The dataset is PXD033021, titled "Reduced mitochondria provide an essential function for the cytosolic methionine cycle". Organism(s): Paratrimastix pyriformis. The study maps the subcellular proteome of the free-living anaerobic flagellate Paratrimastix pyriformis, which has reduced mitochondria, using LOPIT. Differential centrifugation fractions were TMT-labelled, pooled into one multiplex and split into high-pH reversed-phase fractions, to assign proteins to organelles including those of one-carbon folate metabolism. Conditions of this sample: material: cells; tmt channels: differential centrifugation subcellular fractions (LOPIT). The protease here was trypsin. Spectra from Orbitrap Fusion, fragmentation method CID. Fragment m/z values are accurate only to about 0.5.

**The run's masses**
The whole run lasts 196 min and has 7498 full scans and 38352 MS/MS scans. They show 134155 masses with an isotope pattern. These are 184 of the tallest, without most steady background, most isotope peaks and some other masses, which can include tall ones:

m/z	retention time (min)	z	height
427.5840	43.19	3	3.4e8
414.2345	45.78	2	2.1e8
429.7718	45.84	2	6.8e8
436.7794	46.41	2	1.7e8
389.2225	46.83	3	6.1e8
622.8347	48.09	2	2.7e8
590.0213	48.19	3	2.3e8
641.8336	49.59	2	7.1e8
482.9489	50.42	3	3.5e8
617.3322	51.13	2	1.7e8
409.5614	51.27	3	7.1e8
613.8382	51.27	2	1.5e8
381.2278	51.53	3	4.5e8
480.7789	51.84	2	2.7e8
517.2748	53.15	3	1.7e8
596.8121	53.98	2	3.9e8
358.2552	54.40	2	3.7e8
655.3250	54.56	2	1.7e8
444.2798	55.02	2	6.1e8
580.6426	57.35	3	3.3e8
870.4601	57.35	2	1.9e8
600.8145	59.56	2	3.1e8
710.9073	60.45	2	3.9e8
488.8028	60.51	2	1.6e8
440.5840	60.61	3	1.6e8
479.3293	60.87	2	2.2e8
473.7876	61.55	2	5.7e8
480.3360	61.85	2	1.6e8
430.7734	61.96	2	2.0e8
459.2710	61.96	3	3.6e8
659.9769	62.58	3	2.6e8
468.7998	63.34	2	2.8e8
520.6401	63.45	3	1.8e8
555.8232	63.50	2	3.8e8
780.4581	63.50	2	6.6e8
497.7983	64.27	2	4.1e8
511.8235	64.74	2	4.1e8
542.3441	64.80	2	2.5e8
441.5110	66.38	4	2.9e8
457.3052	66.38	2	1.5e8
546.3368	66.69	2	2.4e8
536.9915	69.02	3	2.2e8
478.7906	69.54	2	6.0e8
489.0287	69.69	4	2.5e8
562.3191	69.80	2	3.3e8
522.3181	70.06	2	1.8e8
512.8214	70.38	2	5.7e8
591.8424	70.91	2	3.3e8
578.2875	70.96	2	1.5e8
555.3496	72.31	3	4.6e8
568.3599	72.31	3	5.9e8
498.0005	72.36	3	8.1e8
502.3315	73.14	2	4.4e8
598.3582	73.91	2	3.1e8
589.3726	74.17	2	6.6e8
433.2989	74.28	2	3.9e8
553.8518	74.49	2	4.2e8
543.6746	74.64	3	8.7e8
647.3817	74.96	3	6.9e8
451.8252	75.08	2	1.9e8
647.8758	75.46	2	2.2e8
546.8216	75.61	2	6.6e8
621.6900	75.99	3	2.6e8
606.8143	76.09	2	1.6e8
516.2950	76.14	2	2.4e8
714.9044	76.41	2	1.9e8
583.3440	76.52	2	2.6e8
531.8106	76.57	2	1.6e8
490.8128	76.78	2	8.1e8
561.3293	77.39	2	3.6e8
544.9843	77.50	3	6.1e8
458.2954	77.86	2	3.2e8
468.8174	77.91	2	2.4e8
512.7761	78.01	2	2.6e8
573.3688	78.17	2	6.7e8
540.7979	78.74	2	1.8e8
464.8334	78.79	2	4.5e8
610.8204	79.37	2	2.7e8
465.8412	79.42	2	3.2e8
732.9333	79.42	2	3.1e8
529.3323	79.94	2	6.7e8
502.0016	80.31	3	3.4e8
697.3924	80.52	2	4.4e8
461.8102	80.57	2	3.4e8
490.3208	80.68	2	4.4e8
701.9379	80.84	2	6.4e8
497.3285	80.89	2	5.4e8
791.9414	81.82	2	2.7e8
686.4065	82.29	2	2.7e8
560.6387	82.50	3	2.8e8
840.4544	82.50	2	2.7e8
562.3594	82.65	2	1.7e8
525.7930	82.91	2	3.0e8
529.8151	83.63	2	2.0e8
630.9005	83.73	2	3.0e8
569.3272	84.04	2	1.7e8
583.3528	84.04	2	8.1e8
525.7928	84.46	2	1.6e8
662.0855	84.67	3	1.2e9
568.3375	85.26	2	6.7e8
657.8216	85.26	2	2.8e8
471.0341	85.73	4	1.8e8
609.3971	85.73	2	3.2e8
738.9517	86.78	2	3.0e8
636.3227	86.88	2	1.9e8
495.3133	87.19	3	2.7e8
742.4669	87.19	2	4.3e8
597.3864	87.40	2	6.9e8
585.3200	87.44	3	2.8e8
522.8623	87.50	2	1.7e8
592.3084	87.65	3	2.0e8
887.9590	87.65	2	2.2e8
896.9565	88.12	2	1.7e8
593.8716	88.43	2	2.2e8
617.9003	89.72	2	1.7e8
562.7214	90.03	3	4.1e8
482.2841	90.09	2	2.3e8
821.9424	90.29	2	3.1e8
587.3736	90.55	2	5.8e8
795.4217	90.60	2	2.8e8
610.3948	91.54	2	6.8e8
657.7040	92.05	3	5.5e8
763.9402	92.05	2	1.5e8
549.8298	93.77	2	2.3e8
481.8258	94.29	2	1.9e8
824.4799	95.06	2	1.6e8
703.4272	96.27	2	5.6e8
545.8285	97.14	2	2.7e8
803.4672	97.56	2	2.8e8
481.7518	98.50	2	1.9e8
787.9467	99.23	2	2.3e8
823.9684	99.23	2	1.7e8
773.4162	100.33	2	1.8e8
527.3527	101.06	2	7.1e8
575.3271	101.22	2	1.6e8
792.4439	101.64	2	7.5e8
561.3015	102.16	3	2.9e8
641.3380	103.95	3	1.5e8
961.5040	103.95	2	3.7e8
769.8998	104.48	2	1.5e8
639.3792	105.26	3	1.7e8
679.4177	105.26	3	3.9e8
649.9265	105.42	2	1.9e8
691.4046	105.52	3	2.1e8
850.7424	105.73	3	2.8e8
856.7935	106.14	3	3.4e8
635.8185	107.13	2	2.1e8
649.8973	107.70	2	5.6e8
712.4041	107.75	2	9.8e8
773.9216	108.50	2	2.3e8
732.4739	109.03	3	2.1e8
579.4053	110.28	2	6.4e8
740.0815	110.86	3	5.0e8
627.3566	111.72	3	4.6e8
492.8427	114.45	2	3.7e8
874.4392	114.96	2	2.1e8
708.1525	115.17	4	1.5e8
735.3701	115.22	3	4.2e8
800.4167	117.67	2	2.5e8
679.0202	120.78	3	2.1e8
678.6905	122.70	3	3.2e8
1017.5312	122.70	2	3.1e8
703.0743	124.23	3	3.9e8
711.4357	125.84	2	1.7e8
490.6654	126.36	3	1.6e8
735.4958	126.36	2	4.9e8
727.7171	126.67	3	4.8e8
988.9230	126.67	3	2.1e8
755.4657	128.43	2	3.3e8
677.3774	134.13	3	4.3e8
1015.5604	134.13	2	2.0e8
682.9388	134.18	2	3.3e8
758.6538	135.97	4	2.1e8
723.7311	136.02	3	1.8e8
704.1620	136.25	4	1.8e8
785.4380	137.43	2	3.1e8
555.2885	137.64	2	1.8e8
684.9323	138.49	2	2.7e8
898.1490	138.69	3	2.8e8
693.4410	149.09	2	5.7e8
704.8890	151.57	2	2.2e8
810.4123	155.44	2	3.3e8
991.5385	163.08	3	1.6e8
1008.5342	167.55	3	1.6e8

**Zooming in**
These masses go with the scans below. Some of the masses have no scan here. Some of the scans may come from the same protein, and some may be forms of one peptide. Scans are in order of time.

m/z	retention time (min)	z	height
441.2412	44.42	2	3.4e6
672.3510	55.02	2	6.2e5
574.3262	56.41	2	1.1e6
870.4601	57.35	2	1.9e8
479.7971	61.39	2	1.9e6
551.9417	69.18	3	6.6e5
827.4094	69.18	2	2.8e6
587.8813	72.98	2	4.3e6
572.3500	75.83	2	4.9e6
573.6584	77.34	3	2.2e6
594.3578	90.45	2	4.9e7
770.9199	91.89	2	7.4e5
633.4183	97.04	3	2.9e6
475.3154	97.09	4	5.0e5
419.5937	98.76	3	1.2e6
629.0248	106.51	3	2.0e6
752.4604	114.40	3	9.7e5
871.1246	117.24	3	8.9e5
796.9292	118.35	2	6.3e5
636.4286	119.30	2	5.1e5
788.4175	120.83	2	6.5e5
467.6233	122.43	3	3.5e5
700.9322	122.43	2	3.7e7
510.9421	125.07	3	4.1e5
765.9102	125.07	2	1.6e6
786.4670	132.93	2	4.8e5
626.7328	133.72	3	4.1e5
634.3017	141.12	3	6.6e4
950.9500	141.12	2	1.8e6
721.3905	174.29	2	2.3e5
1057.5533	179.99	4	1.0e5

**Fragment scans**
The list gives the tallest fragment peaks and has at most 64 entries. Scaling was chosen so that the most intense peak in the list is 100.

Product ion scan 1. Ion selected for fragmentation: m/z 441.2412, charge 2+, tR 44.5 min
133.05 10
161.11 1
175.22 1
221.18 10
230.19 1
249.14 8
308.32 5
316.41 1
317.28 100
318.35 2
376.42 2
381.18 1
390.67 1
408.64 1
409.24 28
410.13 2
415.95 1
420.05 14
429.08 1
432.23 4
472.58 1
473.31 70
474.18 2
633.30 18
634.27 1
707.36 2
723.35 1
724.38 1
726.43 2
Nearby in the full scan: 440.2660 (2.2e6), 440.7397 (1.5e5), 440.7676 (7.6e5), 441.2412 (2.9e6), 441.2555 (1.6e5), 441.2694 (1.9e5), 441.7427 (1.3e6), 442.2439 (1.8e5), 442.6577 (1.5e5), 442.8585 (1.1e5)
Leading candidate: unidentified

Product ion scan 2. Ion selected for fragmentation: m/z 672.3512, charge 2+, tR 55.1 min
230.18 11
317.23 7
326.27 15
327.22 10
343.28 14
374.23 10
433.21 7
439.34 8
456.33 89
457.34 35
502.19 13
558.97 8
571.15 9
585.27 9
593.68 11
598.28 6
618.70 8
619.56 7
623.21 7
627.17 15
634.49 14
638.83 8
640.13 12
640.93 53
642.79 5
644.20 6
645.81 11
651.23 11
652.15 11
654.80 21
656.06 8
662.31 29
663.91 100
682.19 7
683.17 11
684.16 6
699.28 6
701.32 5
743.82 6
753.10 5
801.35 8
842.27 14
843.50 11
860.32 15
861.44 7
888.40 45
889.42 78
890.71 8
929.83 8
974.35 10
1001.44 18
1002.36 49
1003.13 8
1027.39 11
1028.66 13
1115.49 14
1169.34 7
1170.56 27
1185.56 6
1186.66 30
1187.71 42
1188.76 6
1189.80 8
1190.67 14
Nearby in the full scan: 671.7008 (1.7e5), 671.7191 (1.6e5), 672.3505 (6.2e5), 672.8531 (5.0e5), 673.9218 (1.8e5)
Leading candidate: [TMT6plex]-SGQC[Carbamidomethyl]PELPAR, confident
Annotation: y4 = 456.33; b6 = 888.40; y4 iso1 = 457.34; b4 = 662.31; b7 = 1001.44; y3-NH3 = 326.27; y3 = 343.28; y7 = 842.27; b3 = 502.19; y9 = 1027.39; b2 = 374.23; y5 = 585.27; y4-NH3 = 439.34; y6 = 682.19; b1 = 317.23; b9 = 1169.34; b4-H2O = 644.20

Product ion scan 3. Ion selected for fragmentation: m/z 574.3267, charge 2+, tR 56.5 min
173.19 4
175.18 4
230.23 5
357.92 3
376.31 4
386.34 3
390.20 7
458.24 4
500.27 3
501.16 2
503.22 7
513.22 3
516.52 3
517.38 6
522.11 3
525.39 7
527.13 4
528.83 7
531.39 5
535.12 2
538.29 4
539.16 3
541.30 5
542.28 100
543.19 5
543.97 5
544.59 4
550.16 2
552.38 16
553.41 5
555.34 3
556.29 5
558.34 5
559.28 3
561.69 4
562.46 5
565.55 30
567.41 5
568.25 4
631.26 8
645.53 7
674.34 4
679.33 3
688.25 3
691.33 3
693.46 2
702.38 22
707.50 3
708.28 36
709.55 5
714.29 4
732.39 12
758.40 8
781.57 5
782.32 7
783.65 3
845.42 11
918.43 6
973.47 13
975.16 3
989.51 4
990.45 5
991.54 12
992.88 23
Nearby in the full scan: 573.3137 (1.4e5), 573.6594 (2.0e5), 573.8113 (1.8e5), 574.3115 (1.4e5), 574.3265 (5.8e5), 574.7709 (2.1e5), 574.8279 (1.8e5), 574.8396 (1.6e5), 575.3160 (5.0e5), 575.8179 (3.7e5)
Leading candidate: [TMT6plex]-C[Carbamidomethyl]IQTLQR, leaning
Annotation: parent-H2O++ = 565.55; b6 = 973.47; b4 = 732.39; b5 = 845.42; y6 = 758.40; b3 = 631.26; b1 = 390.20; b2 = 503.22; b4-H2O = 714.29; y1 = 175.18; y4-NH3 = 500.27

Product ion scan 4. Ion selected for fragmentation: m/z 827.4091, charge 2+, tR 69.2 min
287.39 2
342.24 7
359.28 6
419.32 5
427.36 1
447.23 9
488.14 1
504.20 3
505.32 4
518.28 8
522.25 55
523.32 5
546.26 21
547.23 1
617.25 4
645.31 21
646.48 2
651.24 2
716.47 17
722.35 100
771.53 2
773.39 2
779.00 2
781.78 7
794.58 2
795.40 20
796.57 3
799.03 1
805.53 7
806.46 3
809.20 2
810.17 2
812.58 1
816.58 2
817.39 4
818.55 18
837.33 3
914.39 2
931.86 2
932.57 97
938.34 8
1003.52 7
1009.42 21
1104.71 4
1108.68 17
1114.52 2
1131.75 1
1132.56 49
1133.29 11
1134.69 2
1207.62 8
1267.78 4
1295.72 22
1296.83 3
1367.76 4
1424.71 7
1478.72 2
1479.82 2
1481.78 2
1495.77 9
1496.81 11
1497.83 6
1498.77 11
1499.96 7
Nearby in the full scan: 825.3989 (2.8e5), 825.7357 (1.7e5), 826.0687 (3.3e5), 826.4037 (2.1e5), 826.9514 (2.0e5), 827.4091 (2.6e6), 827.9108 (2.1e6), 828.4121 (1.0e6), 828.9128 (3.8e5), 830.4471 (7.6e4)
Leading candidate: [TMT6plex]-GC[Carbamidomethyl]VVATDAEYPSR, confident
Annotation: y6 = 722.35; b7 = 932.57; y4 = 522.25; b9 = 1132.56; b10 = 1295.72; y9 = 1009.42; b4 = 645.31; b3 = 546.26; parent-H2O++ = 818.55; y10 = 1108.68; b5 = 716.47; b2 = 447.23; y11 = 1207.62; a3 = 518.28; y8 = 938.34; y3-NH3 = 342.24; b8 = 1003.52; y3 = 359.28; y4 iso1 = 523.32; y12 = 1367.76; b6 = 817.39; a9 = 1104.71; a4 = 617.25; y4-H2O = 504.20; y7 = 837.33; b10 iso1 = 1296.83; b4 iso1 = 646.48; b7-H2O = 914.39; y5 = 651.24; b1 = 287.39; b9-H2O = 1114.52; b3 iso1 = 547.23

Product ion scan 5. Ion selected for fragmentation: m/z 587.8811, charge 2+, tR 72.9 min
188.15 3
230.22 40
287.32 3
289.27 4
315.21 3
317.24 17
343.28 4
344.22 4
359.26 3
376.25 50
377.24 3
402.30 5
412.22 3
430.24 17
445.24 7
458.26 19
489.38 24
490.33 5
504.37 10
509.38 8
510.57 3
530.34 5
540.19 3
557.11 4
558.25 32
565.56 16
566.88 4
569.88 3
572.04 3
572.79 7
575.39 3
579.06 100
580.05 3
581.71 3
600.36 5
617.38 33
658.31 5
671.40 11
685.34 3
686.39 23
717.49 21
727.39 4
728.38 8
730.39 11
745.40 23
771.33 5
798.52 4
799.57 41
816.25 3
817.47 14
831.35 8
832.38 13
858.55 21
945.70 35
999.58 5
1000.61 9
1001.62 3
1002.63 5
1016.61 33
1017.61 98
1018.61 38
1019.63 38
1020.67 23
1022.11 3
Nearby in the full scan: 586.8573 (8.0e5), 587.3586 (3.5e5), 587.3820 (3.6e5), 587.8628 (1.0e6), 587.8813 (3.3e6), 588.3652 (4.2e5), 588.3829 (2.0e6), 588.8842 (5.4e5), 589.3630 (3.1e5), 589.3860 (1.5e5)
Leading candidate: [TMT6plex]-GGTLLQK[TMT6plex], confident
Annotation: parent-H2O++ = 579.06; y1 = 376.25; b6 = 799.57; y3 = 617.38; b4 = 558.25; b5 = 671.40; y4 = 730.39; y2 = 504.37; b3 = 445.24; a4 = 530.34; y3-NH3 = 600.36; b2 = 344.22; y1 iso1 = 377.24; y1-NH3 = 359.26

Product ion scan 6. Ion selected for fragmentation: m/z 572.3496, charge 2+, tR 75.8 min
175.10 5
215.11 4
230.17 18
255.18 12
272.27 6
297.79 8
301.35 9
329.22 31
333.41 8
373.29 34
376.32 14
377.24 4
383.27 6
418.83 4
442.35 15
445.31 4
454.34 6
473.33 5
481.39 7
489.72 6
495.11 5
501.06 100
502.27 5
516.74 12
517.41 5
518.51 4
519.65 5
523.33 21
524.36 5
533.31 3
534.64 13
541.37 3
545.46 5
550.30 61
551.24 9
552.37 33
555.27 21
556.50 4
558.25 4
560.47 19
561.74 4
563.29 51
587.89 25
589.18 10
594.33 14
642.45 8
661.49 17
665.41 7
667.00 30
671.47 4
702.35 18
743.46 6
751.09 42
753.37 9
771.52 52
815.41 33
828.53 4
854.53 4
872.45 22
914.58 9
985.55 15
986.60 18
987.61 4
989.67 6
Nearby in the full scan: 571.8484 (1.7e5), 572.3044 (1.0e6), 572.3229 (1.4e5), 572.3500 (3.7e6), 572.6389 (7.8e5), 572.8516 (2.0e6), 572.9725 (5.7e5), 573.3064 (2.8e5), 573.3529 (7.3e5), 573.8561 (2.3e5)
Leading candidate: [TMT6plex]-VLISETPR, confident
Annotation: b5 = 771.52; parent-H2O++ = 563.29; y3 = 373.29; y7 = 815.41; b1 = 329.22; b6 = 872.45; b3 = 555.27; y6 = 702.35; b2 = 442.35; y2-NH3 = 255.18; y5 = 589.18; b5-H2O = 753.37; a1 = 301.35; b4 = 642.45; y2 = 272.27; a5 = 743.46; y1 = 175.10; b6-H2O = 854.53

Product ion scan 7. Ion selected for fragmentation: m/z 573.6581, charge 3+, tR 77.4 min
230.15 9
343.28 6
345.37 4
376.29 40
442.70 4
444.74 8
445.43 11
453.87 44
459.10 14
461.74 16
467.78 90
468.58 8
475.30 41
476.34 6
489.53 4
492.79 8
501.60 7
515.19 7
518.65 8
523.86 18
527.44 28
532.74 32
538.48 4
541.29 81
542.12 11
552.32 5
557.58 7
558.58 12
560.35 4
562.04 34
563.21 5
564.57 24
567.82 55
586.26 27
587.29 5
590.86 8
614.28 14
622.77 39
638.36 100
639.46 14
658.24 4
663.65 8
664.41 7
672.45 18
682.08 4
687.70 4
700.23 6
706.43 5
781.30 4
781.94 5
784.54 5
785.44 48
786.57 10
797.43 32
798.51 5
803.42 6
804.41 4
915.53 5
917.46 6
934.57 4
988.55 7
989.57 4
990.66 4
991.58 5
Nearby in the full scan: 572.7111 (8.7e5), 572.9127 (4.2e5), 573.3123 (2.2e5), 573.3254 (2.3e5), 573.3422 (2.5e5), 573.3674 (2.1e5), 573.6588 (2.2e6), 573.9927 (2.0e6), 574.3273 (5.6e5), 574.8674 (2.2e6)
Leading candidate: [TMT6plex]-DAVAPNHFYVK[TMT6plex], confident
Annotation: y3 = 638.36; b7++ = 467.78; b8++ = 541.29; y4 = 785.44; y2 = 475.30; y1 = 376.29; b9++ = 622.77; b6 = 797.43; b4 = 586.26; b10++ = 672.45; y5++ = 461.74; y3 iso1 = 639.46; b9-NH3++ or b9-H2O++ = 614.28; y4 iso1 = 786.57; y6++ = 518.65; b3 = 515.19; y2 iso1 = 476.34; b7-NH3 = 917.46; b6 iso1 = 798.51; b4 iso1 = 587.29; b7 = 934.57

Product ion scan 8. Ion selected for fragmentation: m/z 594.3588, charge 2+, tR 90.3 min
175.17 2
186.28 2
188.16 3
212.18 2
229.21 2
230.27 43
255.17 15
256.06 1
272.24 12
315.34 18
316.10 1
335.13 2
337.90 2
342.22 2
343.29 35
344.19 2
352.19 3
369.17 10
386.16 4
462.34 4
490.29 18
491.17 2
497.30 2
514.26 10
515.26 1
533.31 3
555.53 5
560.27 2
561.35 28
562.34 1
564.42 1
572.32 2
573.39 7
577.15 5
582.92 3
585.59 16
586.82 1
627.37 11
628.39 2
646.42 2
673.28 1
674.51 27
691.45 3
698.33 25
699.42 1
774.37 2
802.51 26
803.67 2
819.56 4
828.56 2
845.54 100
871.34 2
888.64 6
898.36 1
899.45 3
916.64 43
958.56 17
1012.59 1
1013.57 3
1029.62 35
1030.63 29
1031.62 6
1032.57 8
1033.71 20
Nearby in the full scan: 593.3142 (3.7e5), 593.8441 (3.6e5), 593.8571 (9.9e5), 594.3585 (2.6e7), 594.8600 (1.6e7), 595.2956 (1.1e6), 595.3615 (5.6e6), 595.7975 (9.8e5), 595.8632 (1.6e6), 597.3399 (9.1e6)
Leading candidate: [TMT6plex]-IFAIQNPR, confident
Annotation: y7 = 845.54; b6 = 916.64; b1 = 343.29; b3 = 561.35; b4 = 674.51; b5 = 802.51; y6 = 698.33; b2 = 490.29; a1 = 315.34; parent-H2O++ = 585.59; y2-NH3 = 255.17; y2 = 272.24; y5 = 627.37; y4 = 514.26; y3-NH3 = 369.17; a6 = 888.64; y3 = 386.16; a2 = 462.34; a3 = 533.31; b7 = 1013.57; b6-NH3 = 899.45; a4 = 646.42; b5 iso1 = 803.67; b2 iso1 = 491.17; y5 iso1 = 628.39; y6 iso1 = 699.42; y4 iso1 = 515.26; b3 iso1 = 562.34

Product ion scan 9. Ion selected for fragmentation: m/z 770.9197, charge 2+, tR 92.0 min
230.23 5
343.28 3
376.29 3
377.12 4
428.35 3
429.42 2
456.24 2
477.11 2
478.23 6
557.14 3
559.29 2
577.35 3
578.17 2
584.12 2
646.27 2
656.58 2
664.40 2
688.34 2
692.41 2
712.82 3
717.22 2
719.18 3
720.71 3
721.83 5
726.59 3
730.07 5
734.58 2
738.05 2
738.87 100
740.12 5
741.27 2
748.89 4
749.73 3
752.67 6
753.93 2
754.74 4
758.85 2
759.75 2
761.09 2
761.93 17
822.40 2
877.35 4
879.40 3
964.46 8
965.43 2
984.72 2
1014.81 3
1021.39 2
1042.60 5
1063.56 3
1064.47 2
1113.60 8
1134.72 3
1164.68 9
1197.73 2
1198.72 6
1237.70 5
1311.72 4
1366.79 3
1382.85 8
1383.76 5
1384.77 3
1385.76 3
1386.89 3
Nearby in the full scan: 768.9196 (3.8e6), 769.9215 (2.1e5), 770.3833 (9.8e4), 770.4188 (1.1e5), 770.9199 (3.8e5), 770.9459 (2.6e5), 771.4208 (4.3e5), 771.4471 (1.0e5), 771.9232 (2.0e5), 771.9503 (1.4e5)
Leading candidate: [TMT6plex]-FTVSGTGYAPVGR, confident
Annotation: parent-H2O++ = 761.93; y12 = 1164.68; b9 = 1113.60; y10 = 964.46; b2 = 478.23; b8 = 1042.60; y9 = 877.35; b1 = 377.12; b3 = 577.35; b7 = 879.40; y11 = 1063.56; y4 = 428.35; b12 = 1366.79; y11 iso1 = 1064.47; b4 = 664.40; b6 = 822.40; y10 iso1 = 965.43; b3 iso1 = 578.17

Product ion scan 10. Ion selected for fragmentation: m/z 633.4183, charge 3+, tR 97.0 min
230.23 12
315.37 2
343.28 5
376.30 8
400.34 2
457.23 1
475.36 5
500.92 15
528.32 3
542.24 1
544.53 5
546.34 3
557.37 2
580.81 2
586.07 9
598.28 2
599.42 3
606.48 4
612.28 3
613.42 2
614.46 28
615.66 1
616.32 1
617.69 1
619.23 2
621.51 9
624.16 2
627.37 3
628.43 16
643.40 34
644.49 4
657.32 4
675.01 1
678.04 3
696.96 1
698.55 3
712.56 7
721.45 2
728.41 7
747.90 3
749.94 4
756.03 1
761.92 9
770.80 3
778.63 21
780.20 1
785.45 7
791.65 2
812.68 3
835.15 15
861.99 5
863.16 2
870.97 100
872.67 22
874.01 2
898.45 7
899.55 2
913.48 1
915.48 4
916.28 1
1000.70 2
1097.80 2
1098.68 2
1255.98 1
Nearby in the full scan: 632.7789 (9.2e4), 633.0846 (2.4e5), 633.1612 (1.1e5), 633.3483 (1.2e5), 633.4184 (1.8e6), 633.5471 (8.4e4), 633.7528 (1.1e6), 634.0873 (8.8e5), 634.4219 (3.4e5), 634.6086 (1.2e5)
Leading candidate: [TMT6plex]-LGGSLAGIK[TMT6plex]PAVK[TMT6plex], confident
Annotation: y4 = 643.40; y12++ = 778.63; b9++ = 628.43; y5++ = 500.92; y8++ = 621.51; b12++ = 761.92; y7++ = 586.07; y1 = 376.30; b7 = 785.45; b8 = 898.45; b6 = 728.41; b1 = 343.28; y2 = 475.36; b5 = 657.32; y4 iso1 = 644.49; y11++ = 749.94; y3 = 546.34; y9++ = 678.04; y3-H2O = 528.32; a1 = 315.37; y6++ = 557.37; y5 = 1000.70; b8 iso1 = 899.55

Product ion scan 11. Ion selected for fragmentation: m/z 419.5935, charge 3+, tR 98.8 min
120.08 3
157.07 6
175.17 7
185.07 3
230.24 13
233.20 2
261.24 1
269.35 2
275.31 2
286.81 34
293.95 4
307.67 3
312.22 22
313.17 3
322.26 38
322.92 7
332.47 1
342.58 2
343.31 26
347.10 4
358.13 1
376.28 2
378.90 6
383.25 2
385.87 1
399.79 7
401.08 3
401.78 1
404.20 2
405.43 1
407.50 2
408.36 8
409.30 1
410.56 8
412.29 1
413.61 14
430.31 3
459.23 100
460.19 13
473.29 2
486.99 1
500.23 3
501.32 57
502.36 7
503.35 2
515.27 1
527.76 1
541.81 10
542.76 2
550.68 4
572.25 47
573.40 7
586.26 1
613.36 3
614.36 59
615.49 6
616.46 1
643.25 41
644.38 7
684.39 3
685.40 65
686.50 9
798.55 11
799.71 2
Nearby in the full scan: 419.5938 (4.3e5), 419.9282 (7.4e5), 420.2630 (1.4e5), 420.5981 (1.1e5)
Leading candidate: [TMT6plex]-LSAIAIFHR, confident
Annotation: y3 = 459.23; b5 = 685.40; b4 = 614.36; b3 = 501.32; y4 = 572.25; y5 = 643.25; y5++ = 322.26; y4++ = 286.81; b1 or b5++ = 343.31; y2 = 312.22; parent-H2O+++ = 413.61; y3 iso1 = 460.19; y3++ = 230.24; b6 = 798.55; b8++ = 541.81; b5 iso1 = 686.50; y4 iso1 = 573.40; y5 iso1 = 644.38; b3 iso1 = 502.36; b6++ = 399.79; y1 = 175.17; b4 iso1 = 615.49; y6++ = 378.90; b4++ = 307.67; imm F = 120.08; b2 = 430.31; b6 iso1 = 799.71

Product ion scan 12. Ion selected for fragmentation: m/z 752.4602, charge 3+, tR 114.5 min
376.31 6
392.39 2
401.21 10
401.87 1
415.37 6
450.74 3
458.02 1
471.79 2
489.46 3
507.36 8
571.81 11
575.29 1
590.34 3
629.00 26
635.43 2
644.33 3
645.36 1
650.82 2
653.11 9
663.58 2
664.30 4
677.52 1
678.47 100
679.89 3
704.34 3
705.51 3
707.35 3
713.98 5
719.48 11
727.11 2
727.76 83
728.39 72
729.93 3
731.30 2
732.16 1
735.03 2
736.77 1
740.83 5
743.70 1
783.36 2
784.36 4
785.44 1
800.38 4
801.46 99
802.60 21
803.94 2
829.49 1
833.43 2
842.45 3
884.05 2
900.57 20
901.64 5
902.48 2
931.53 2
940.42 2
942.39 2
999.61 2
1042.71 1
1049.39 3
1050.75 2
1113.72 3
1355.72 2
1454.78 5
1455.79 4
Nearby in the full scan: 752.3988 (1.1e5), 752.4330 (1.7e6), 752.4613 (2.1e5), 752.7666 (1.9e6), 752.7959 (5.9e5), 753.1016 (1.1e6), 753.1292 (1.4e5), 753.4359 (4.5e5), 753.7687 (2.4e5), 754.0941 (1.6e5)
Leading candidate: unidentified

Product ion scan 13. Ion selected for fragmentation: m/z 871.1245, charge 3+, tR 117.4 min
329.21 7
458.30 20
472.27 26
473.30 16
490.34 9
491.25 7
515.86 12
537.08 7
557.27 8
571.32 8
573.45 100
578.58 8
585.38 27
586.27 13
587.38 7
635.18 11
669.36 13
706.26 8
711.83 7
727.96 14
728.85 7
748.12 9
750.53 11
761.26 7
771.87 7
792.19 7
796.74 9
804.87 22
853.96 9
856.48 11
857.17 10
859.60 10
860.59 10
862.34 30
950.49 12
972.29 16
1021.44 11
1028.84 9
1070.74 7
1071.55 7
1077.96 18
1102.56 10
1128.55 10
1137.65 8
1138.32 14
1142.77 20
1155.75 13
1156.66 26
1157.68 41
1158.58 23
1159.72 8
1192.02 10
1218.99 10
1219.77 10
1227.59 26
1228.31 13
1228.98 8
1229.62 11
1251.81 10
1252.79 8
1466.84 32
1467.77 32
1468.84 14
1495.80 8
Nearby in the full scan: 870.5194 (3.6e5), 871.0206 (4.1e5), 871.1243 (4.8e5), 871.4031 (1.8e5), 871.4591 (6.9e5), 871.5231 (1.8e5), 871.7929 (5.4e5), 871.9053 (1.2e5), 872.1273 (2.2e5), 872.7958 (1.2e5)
Leading candidate: [TMT6plex]-VEITSDRDPLVSGQSELFAYR, confident
Annotation: b8++ = 573.45; y10 = 1157.68; y13 iso1 = 1467.77; y13 = 1466.84; y10 iso1 = 1158.58; b2 = 458.30; y19++ = 1077.96; b16++ = 972.29; b11++ = 727.96; y5 = 669.36; b7++ = 515.86; b6-H2O = 856.48; y18++ = 1021.44; y15-H2O++ = 860.59; b20++ = 1218.99; b18++ = 1102.56; b8-NH3 or b19-H2O++ = 1128.55; b17++ = 1028.84; b19++ = 1137.65; b3 = 571.32; b12++ = 771.87; b1 = 329.21; y9 = 1070.74

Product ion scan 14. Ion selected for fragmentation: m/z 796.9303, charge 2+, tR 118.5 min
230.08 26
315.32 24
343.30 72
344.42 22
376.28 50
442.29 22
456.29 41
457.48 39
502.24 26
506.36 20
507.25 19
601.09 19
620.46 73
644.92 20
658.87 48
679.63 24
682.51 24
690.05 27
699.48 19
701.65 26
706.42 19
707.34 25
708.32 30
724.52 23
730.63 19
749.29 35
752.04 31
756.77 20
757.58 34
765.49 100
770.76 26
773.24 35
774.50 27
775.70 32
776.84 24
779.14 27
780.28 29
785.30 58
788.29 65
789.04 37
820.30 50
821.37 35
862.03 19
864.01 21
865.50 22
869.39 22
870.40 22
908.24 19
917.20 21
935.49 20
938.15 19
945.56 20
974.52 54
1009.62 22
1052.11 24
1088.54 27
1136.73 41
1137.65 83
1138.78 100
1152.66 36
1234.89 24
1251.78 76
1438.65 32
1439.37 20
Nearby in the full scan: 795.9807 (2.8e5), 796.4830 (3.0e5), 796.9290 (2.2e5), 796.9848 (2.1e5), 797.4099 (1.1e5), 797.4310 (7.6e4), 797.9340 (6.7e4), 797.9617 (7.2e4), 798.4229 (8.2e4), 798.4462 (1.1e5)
Leading candidate: [TMT6plex]-LLSDDANEFLAR, confident
Annotation: y10 = 1137.65; b1 = 343.30; parent-H2O++ = 788.29; y7 = 820.30; b2 = 456.29; y6 = 749.29; b5 = 773.24; a1 = 315.32; y8 = 935.49; y4 = 506.36

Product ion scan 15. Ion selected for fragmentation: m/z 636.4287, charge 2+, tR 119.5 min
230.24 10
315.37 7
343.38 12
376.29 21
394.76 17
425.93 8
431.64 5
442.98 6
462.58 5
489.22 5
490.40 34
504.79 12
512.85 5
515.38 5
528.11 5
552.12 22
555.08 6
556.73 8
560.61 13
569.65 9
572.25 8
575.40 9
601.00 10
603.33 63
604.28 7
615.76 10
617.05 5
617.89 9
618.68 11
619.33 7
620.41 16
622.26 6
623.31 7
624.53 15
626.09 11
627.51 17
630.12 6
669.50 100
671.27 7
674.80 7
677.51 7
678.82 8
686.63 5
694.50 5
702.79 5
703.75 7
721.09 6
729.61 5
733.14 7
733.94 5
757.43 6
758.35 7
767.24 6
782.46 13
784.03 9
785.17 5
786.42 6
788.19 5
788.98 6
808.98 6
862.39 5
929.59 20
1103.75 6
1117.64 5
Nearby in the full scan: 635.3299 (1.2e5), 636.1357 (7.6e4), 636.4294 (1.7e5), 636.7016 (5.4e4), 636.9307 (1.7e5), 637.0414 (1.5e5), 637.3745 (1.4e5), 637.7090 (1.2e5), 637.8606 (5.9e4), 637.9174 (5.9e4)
Leading candidate: [TMT6plex]-IFLPPVK[TMT6plex], leaning
Annotation: y4 = 669.50; b3 = 603.33; b2 = 490.40; y1 = 376.29; y6 = 929.59; parent-H2O++ = 627.51; y5 = 782.46; b1 = 343.38; a3 = 575.40; y3 = 572.25; a1 = 315.37; b3 iso1 = 604.28

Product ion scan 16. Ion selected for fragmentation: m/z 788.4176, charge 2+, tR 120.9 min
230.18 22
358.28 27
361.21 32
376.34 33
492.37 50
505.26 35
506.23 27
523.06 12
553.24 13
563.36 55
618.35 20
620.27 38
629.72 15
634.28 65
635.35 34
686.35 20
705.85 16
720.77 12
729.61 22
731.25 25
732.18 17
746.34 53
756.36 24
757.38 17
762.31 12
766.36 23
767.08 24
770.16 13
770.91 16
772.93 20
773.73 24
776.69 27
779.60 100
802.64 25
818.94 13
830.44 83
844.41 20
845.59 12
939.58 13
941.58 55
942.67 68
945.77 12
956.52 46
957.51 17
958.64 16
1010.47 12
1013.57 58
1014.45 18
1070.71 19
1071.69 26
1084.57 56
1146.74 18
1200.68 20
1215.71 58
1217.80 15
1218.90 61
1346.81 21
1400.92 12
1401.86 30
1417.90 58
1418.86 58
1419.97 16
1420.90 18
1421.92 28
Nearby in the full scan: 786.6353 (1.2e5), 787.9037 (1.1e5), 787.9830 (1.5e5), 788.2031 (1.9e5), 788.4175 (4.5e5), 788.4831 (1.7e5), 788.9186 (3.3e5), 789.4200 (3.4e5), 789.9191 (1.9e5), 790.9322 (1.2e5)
Leading candidate: [TMT6plex]-MMAGPIPTLMER, confident
Annotation: parent-H2O++ = 779.60; b6 = 830.44; y11 = 1215.71; y9 = 1013.57; y10 = 1084.57; b3 = 563.36; y6 = 746.34; b2 = 492.37; y8 = 956.52; b4 = 620.27; b1 = 361.21; y9 iso1 = 1014.45; y8 iso1 = 957.51; b8-H2O = 1010.47

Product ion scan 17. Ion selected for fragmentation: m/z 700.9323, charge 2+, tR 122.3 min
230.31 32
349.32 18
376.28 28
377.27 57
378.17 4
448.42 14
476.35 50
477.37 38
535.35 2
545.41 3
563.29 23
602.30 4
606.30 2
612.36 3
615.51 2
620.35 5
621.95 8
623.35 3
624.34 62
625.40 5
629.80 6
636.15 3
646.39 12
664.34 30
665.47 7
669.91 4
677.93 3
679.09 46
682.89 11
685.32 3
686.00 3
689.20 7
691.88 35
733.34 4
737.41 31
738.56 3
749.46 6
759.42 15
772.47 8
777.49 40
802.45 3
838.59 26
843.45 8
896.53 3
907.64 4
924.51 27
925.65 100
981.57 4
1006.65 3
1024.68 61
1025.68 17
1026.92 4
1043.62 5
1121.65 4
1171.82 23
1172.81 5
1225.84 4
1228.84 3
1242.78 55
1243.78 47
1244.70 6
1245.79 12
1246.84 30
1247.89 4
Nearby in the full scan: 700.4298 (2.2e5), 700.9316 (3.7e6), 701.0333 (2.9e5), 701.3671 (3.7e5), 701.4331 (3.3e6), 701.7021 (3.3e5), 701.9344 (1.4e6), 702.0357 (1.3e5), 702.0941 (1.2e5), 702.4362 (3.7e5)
Leading candidate: [TMT6plex]-FVSTLFTK[TMT6plex], confident
Annotation: y6 = 925.65; y3 = 624.34; y7 = 1024.68; b1 = 377.27; b2 = 476.35; b5 = 777.49; y2 = 477.37; parent-H2O++ = 691.88; y4 = 737.41; b4 = 664.34; y1 = 376.28; b6 = 924.51; y5 = 838.59; b3 = 563.29; a1 = 349.32; b5-H2O = 759.42; a2 = 448.42; b4-H2O = 646.39; b4 iso1 = 665.47; a5 = 749.46; y3 iso1 = 625.40; y6-H2O = 907.64; b1 iso1 = 378.17; b3-H2O = 545.41; y4 iso1 = 738.56; y7-H2O = 1006.65; a6 = 896.53; a3 = 535.35

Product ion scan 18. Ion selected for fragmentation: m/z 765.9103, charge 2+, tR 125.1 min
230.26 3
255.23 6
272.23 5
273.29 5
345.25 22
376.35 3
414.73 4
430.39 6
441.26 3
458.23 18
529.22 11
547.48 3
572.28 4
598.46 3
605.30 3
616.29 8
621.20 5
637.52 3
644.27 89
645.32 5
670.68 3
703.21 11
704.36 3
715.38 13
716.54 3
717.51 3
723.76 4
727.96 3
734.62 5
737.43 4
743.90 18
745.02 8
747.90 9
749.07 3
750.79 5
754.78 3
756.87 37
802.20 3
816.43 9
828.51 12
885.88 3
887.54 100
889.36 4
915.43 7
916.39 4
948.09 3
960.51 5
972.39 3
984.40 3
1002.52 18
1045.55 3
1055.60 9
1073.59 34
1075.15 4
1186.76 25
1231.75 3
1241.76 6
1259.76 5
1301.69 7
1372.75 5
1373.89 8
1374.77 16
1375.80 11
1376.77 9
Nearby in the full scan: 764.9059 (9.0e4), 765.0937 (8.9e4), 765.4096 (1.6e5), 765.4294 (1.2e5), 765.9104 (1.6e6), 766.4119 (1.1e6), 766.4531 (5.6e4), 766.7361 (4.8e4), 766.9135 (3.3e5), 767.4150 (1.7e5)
Leading candidate: [TMT6plex]-DLADALSGTWPR, confident
Annotation: y8 = 887.54; b4 = 644.27; parent-H2O++ = 756.87; y10 or b9 = 1073.59; y11 = 1186.76; b1 = 345.25; y9 = 1002.52; y3 or b2 = 458.23; b5 = 715.38; b6 = 828.51; y6 = 703.21; b3 = 529.22; b9-H2O or y10-H2O = 1055.60; y7 = 816.43; b7 = 915.43; y2-NH3 = 255.23; a2 = 430.39; b10-H2O = 1241.76; b10 = 1259.76; y2 = 272.23; b4 iso1 = 645.32; b7 iso1 = 916.39; b5 iso1 = 716.54; b8 = 972.39; y9-H2O = 984.40; y6 iso1 = 704.36; a10 = 1231.75; a9 = 1045.55

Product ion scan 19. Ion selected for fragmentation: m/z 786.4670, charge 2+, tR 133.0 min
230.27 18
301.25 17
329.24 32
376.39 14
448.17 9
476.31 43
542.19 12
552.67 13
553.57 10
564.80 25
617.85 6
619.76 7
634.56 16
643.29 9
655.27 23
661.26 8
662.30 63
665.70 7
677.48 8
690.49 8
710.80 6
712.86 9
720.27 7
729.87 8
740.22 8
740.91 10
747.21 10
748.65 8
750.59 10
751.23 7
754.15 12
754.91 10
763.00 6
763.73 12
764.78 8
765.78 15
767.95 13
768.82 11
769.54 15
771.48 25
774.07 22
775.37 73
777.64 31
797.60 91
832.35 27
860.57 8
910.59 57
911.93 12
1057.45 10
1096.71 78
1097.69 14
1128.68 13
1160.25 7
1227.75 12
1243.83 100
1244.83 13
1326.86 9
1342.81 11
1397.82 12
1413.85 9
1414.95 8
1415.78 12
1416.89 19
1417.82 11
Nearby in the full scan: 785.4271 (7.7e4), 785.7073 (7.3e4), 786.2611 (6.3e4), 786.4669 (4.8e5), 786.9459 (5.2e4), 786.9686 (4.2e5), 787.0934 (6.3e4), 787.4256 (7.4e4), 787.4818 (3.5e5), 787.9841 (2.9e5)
Leading candidate: [TMT6plex]-VFWLGPQAVVAR, confident
Annotation: y11 = 1243.83; y8 = 797.60; y10 = 1096.71; b4 = 775.37; b3 = 662.30; y9 = 910.59; b2 = 476.31; b1 = 329.24; parent-H2O++ = 777.64; b5 = 832.35; a1 = 301.25; a3 = 634.56; y10 iso1 = 1097.69; b8 = 1128.68; y11 iso1 = 1244.83; b11 = 1397.82; b9 = 1227.75; b7 = 1057.45; b10 = 1326.86; a2 = 448.17; y6 = 643.29; y7 = 740.22

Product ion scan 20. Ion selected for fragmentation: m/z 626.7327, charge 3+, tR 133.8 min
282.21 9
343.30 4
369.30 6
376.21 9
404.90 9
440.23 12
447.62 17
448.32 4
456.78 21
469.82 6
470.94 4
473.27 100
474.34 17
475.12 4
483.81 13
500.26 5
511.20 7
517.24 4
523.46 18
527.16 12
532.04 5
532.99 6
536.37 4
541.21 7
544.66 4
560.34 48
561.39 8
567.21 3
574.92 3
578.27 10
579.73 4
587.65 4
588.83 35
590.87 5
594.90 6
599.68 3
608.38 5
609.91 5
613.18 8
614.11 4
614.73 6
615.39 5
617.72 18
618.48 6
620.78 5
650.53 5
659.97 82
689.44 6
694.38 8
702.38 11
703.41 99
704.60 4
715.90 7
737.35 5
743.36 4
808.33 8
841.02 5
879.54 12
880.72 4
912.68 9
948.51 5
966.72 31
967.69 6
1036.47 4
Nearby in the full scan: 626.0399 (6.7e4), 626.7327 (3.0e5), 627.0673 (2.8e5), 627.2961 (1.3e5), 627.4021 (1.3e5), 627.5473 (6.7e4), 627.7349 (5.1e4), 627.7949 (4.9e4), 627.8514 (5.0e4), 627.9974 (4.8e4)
Leading candidate: [TMT6plex]-LLAPLAASPLAASPK[TMT6plex], confident
Annotation: y2 = 473.27; b13++ = 703.41; b12++ = 659.97; y3 = 560.34; b10++ = 588.83; b8 = 966.72; y7++ = 456.78; b9-H2O++ = 523.46; y2 iso1 = 474.34; b8++ = 483.81; b7++ = 440.23; b7 = 879.54; b3 or y9-H2O++ = 527.16; y5 = 702.38; b6++ = 404.90; y7 = 912.68; y1 = 376.21; b13-H2O++ = 694.38; y3 iso1 = 561.39; b8 iso1 = 967.69; y8++ = 500.26; b5 = 737.35; b7 iso1 = 880.72; b1 = 343.30

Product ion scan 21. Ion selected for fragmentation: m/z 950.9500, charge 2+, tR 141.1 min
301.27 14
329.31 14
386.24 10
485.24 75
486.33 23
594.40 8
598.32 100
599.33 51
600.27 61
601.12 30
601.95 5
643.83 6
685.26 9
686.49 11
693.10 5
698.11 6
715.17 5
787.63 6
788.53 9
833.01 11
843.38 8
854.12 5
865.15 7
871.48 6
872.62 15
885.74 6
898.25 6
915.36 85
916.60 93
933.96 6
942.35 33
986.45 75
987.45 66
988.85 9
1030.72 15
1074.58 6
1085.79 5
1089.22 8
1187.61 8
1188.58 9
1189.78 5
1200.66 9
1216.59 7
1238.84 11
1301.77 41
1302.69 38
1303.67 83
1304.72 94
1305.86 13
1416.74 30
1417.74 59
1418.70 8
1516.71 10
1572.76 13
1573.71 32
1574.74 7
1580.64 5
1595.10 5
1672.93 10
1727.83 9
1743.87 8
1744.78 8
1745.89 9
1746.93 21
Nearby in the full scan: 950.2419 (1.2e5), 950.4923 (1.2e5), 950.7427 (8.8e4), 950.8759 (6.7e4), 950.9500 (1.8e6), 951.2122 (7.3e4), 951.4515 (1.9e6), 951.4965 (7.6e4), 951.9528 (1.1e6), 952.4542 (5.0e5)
Leading candidate: [TMT6plex]-VGPDSWDSLDDYFR, confident
Annotation: b4 = 598.32; y7 = 915.36; y10 = 1303.67; b7 = 986.45; y3 = 485.24; y4 = 600.27; b4 iso1 = 599.33; b10 = 1301.77; b10 iso1 = 1302.69; parent-H2O++ = 942.35; b11 = 1416.74; y4 iso1 = 601.12; y3 iso1 = 486.33; y8 = 1030.72; b1 = 329.31; a1 = 301.27; y13 = 1572.76; b2 = 386.24; b5 = 685.26; a6 = 843.38; y9 = 1216.59; b6 = 871.48; y5 = 715.17

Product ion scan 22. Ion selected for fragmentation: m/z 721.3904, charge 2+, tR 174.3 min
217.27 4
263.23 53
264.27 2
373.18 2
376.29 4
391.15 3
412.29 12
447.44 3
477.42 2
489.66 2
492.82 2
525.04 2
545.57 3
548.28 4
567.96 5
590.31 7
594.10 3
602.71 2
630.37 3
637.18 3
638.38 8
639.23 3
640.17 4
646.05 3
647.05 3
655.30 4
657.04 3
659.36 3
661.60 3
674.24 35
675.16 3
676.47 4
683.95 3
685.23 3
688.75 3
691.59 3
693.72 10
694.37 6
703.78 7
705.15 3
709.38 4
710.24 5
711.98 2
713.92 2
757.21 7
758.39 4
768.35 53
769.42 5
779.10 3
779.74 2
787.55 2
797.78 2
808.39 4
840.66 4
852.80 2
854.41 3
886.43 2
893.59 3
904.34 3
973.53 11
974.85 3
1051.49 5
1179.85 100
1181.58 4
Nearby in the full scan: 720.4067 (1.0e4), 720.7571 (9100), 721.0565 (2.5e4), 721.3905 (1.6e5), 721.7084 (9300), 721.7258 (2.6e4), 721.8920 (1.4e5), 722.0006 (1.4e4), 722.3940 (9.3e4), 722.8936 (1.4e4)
Leading candidate: [TMT6plex]-VYYIPWQPF, fairly confident
Annotation: b4 = 768.35; y2 = 263.23; y5 = 674.24; b6 = 1051.49; b4 iso1 = 769.42; b3 = 655.30; y5 iso1 = 675.16; y3 = 391.15; y3-H2O = 373.18

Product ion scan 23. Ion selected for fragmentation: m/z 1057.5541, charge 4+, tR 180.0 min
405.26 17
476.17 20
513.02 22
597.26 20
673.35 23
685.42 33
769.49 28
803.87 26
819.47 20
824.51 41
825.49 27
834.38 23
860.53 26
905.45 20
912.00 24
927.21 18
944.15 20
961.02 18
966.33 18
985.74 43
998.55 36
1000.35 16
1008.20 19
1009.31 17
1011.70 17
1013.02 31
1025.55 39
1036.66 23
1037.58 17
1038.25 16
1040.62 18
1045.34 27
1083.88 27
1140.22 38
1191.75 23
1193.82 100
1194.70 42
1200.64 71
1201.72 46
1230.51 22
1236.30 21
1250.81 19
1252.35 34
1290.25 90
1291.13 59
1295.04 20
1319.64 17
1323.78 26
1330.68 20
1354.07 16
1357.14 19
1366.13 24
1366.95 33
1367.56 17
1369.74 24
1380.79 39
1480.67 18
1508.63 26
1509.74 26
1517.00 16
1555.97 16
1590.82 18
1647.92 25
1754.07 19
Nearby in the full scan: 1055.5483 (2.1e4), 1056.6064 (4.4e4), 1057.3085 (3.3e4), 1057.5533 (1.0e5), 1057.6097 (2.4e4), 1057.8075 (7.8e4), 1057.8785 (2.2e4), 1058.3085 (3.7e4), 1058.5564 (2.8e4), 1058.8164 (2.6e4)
Leading candidate: [TMT6plex]-LAQLNGPLSEAGPLGPN[Deamidated]GPLGQAYWSTLPAINDFC[Carbamidomethyl]K[TMT6plex] as its M+1 isotope, leaning
Annotation: y8 = 1193.82; y21++ = 1290.25; y8 iso1 = 1194.70; b15++ = 824.51; y6 = 1025.55; b12 = 1380.79; b19-H2O++ = 998.55; b25++ = 1366.95; b5 = 769.49; b11 = 1323.78; b15 = 1647.92; b8 = 1036.66; y8++ = 597.26; b14 = 1590.82; b8 iso1 = 1037.58

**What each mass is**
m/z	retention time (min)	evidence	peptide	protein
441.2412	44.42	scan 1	no label	-
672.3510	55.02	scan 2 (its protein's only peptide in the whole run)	[TMT6plex]-SGQC[Carbamidomethyl]PELPAR	Uncharacterized protein (A0ABQ8ULG7) (rests on one peptide)
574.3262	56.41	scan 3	[TMT6plex]-C[Carbamidomethyl]IQTLQR (uncertain)	Uncharacterized protein (A0ABQ8UG00), if the peptide is right
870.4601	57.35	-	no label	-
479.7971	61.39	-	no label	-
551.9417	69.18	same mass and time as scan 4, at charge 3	[TMT6plex]-GC[Carbamidomethyl]VVATDAEYPSR	Synaptobrevin YKT6 (A0ABQ8UPQ5)
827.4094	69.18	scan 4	[TMT6plex]-GC[Carbamidomethyl]VVATDAEYPSR	Synaptobrevin YKT6 (A0ABQ8UPQ5)
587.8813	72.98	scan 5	[TMT6plex]-GGTLLQK[TMT6plex]	Peptidyl-Asp metallopeptidase (A0ABQ8U8Y9)
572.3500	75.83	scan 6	[TMT6plex]-VLISETPR	Peptidyl-Asp metallopeptidase (A0ABQ8U8Y9)
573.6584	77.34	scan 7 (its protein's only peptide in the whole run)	[TMT6plex]-DAVAPNHFYVK[TMT6plex]	D-serine dehydratase (A0ABQ8UX33) (rests on one peptide)
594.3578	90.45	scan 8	[TMT6plex]-IFAIQNPR	Acyl-CoA-dependent ceramide synthase (A0ABQ8UQK9)
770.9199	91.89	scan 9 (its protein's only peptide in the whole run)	[TMT6plex]-FTVSGTGYAPVGR	Ion-transporting P-type ATPase (A0ABQ8USS9) (rests on one peptide)
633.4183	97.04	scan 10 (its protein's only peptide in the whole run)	[TMT6plex]-LGGSLAGIK[TMT6plex]PAVK[TMT6plex]	Uncharacterized protein (A0ABQ8ULM9) (rests on one peptide)
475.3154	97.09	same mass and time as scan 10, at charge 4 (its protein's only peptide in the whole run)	[TMT6plex]-LGGSLAGIK[TMT6plex]PAVK[TMT6plex]	Uncharacterized protein (A0ABQ8ULM9) (rests on one peptide)
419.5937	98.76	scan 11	[TMT6plex]-LSAIAIFHR	Synaptobrevin YKT6 (A0ABQ8UPQ5)
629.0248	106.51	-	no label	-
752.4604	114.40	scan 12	no label	-
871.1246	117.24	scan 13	[TMT6plex]-VEITSDRDPLVSGQSELFAYR	a variant or close relative of Peptidyl-Asp metallopeptidase (A0ABQ8U8Y9)
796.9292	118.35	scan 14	[TMT6plex]-LLSDDANEFLAR	EF-hand domain-containing protein (A0ABQ8UKG3)
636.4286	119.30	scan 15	[TMT6plex]-IFLPPVK[TMT6plex] (uncertain)	F-box domain-containing protein (A0ABQ8UJS4), if the peptide is right
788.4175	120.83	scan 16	[TMT6plex]-MMAGPIPTLMER	Phosphatidylinositol N-acetylglucosaminyltransferase subunit A (A0ABQ8UMI8)
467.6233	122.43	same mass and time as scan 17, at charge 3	[TMT6plex]-FVSTLFTK[TMT6plex]	Acyl-CoA-dependent ceramide synthase (A0ABQ8UQK9)
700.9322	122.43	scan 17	[TMT6plex]-FVSTLFTK[TMT6plex]	Acyl-CoA-dependent ceramide synthase (A0ABQ8UQK9)
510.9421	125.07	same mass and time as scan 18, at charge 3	[TMT6plex]-DLADALSGTWPR	EF-hand domain-containing protein (A0ABQ8UKG3)
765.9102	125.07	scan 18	[TMT6plex]-DLADALSGTWPR	EF-hand domain-containing protein (A0ABQ8UKG3)
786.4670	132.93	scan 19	[TMT6plex]-VFWLGPQAVVAR	Uncharacterized protein (A0ABQ8UG00)
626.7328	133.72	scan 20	[TMT6plex]-LLAPLAASPLAASPK[TMT6plex]	F-box domain-containing protein (A0ABQ8UJS4)
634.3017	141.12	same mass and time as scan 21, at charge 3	[TMT6plex]-VGPDSWDSLDDYFR	EF-hand domain-containing protein (A0ABQ8UKG3)
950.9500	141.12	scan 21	[TMT6plex]-VGPDSWDSLDDYFR	EF-hand domain-containing protein (A0ABQ8UKG3)
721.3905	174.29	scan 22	[TMT6plex]-VYYIPWQPF	Phosphatidylinositol N-acetylglucosaminyltransferase subunit A (A0ABQ8UMI8)
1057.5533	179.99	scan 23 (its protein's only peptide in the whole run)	[TMT6plex]-LAQLNGPLSEAGPLGPN[Deamidated]GPLGQAYWSTLPAINDFC[Carbamidomethyl]K[TMT6plex] as its M+1 isotope (uncertain)	Uncharacterized protein (A0ABQ8ULM9), if the peptide is right (rests on one peptide)

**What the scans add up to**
- Scans 4 and 11: 2 peptides of Synaptobrevin YKT6 (PAPYR_2603, A0ABQ8UPQ5). These scans cover residues 3-11 and 84-96 of its 202 residues.
- Scans 5, 6 and 13: 3 peptides of Peptidyl-Asp metallopeptidase (PAPYR_9200, A0ABQ8U8Y9) or of its close relatives.
- Scans 8 and 17: 2 peptides of Acyl-CoA-dependent ceramide synthase (PAPYR_3212, A0ABQ8UQK9). These scans cover residues 35-50 of its 286 residues.
- Scans 14, 18 and 21: 3 peptides of EF-hand domain-containing protein (PAPYR_5839, A0ABQ8UKG3). These scans cover residues 189-200, 369-382 and 415-426 of its 465 residues.
- Scans 16 and 22: 2 peptides of Phosphatidylinositol N-acetylglucosaminyltransferase subunit A (PAPYR_3416, A0ABQ8UMI8). These scans cover residues 73-81 and 470-481 of its 710 residues.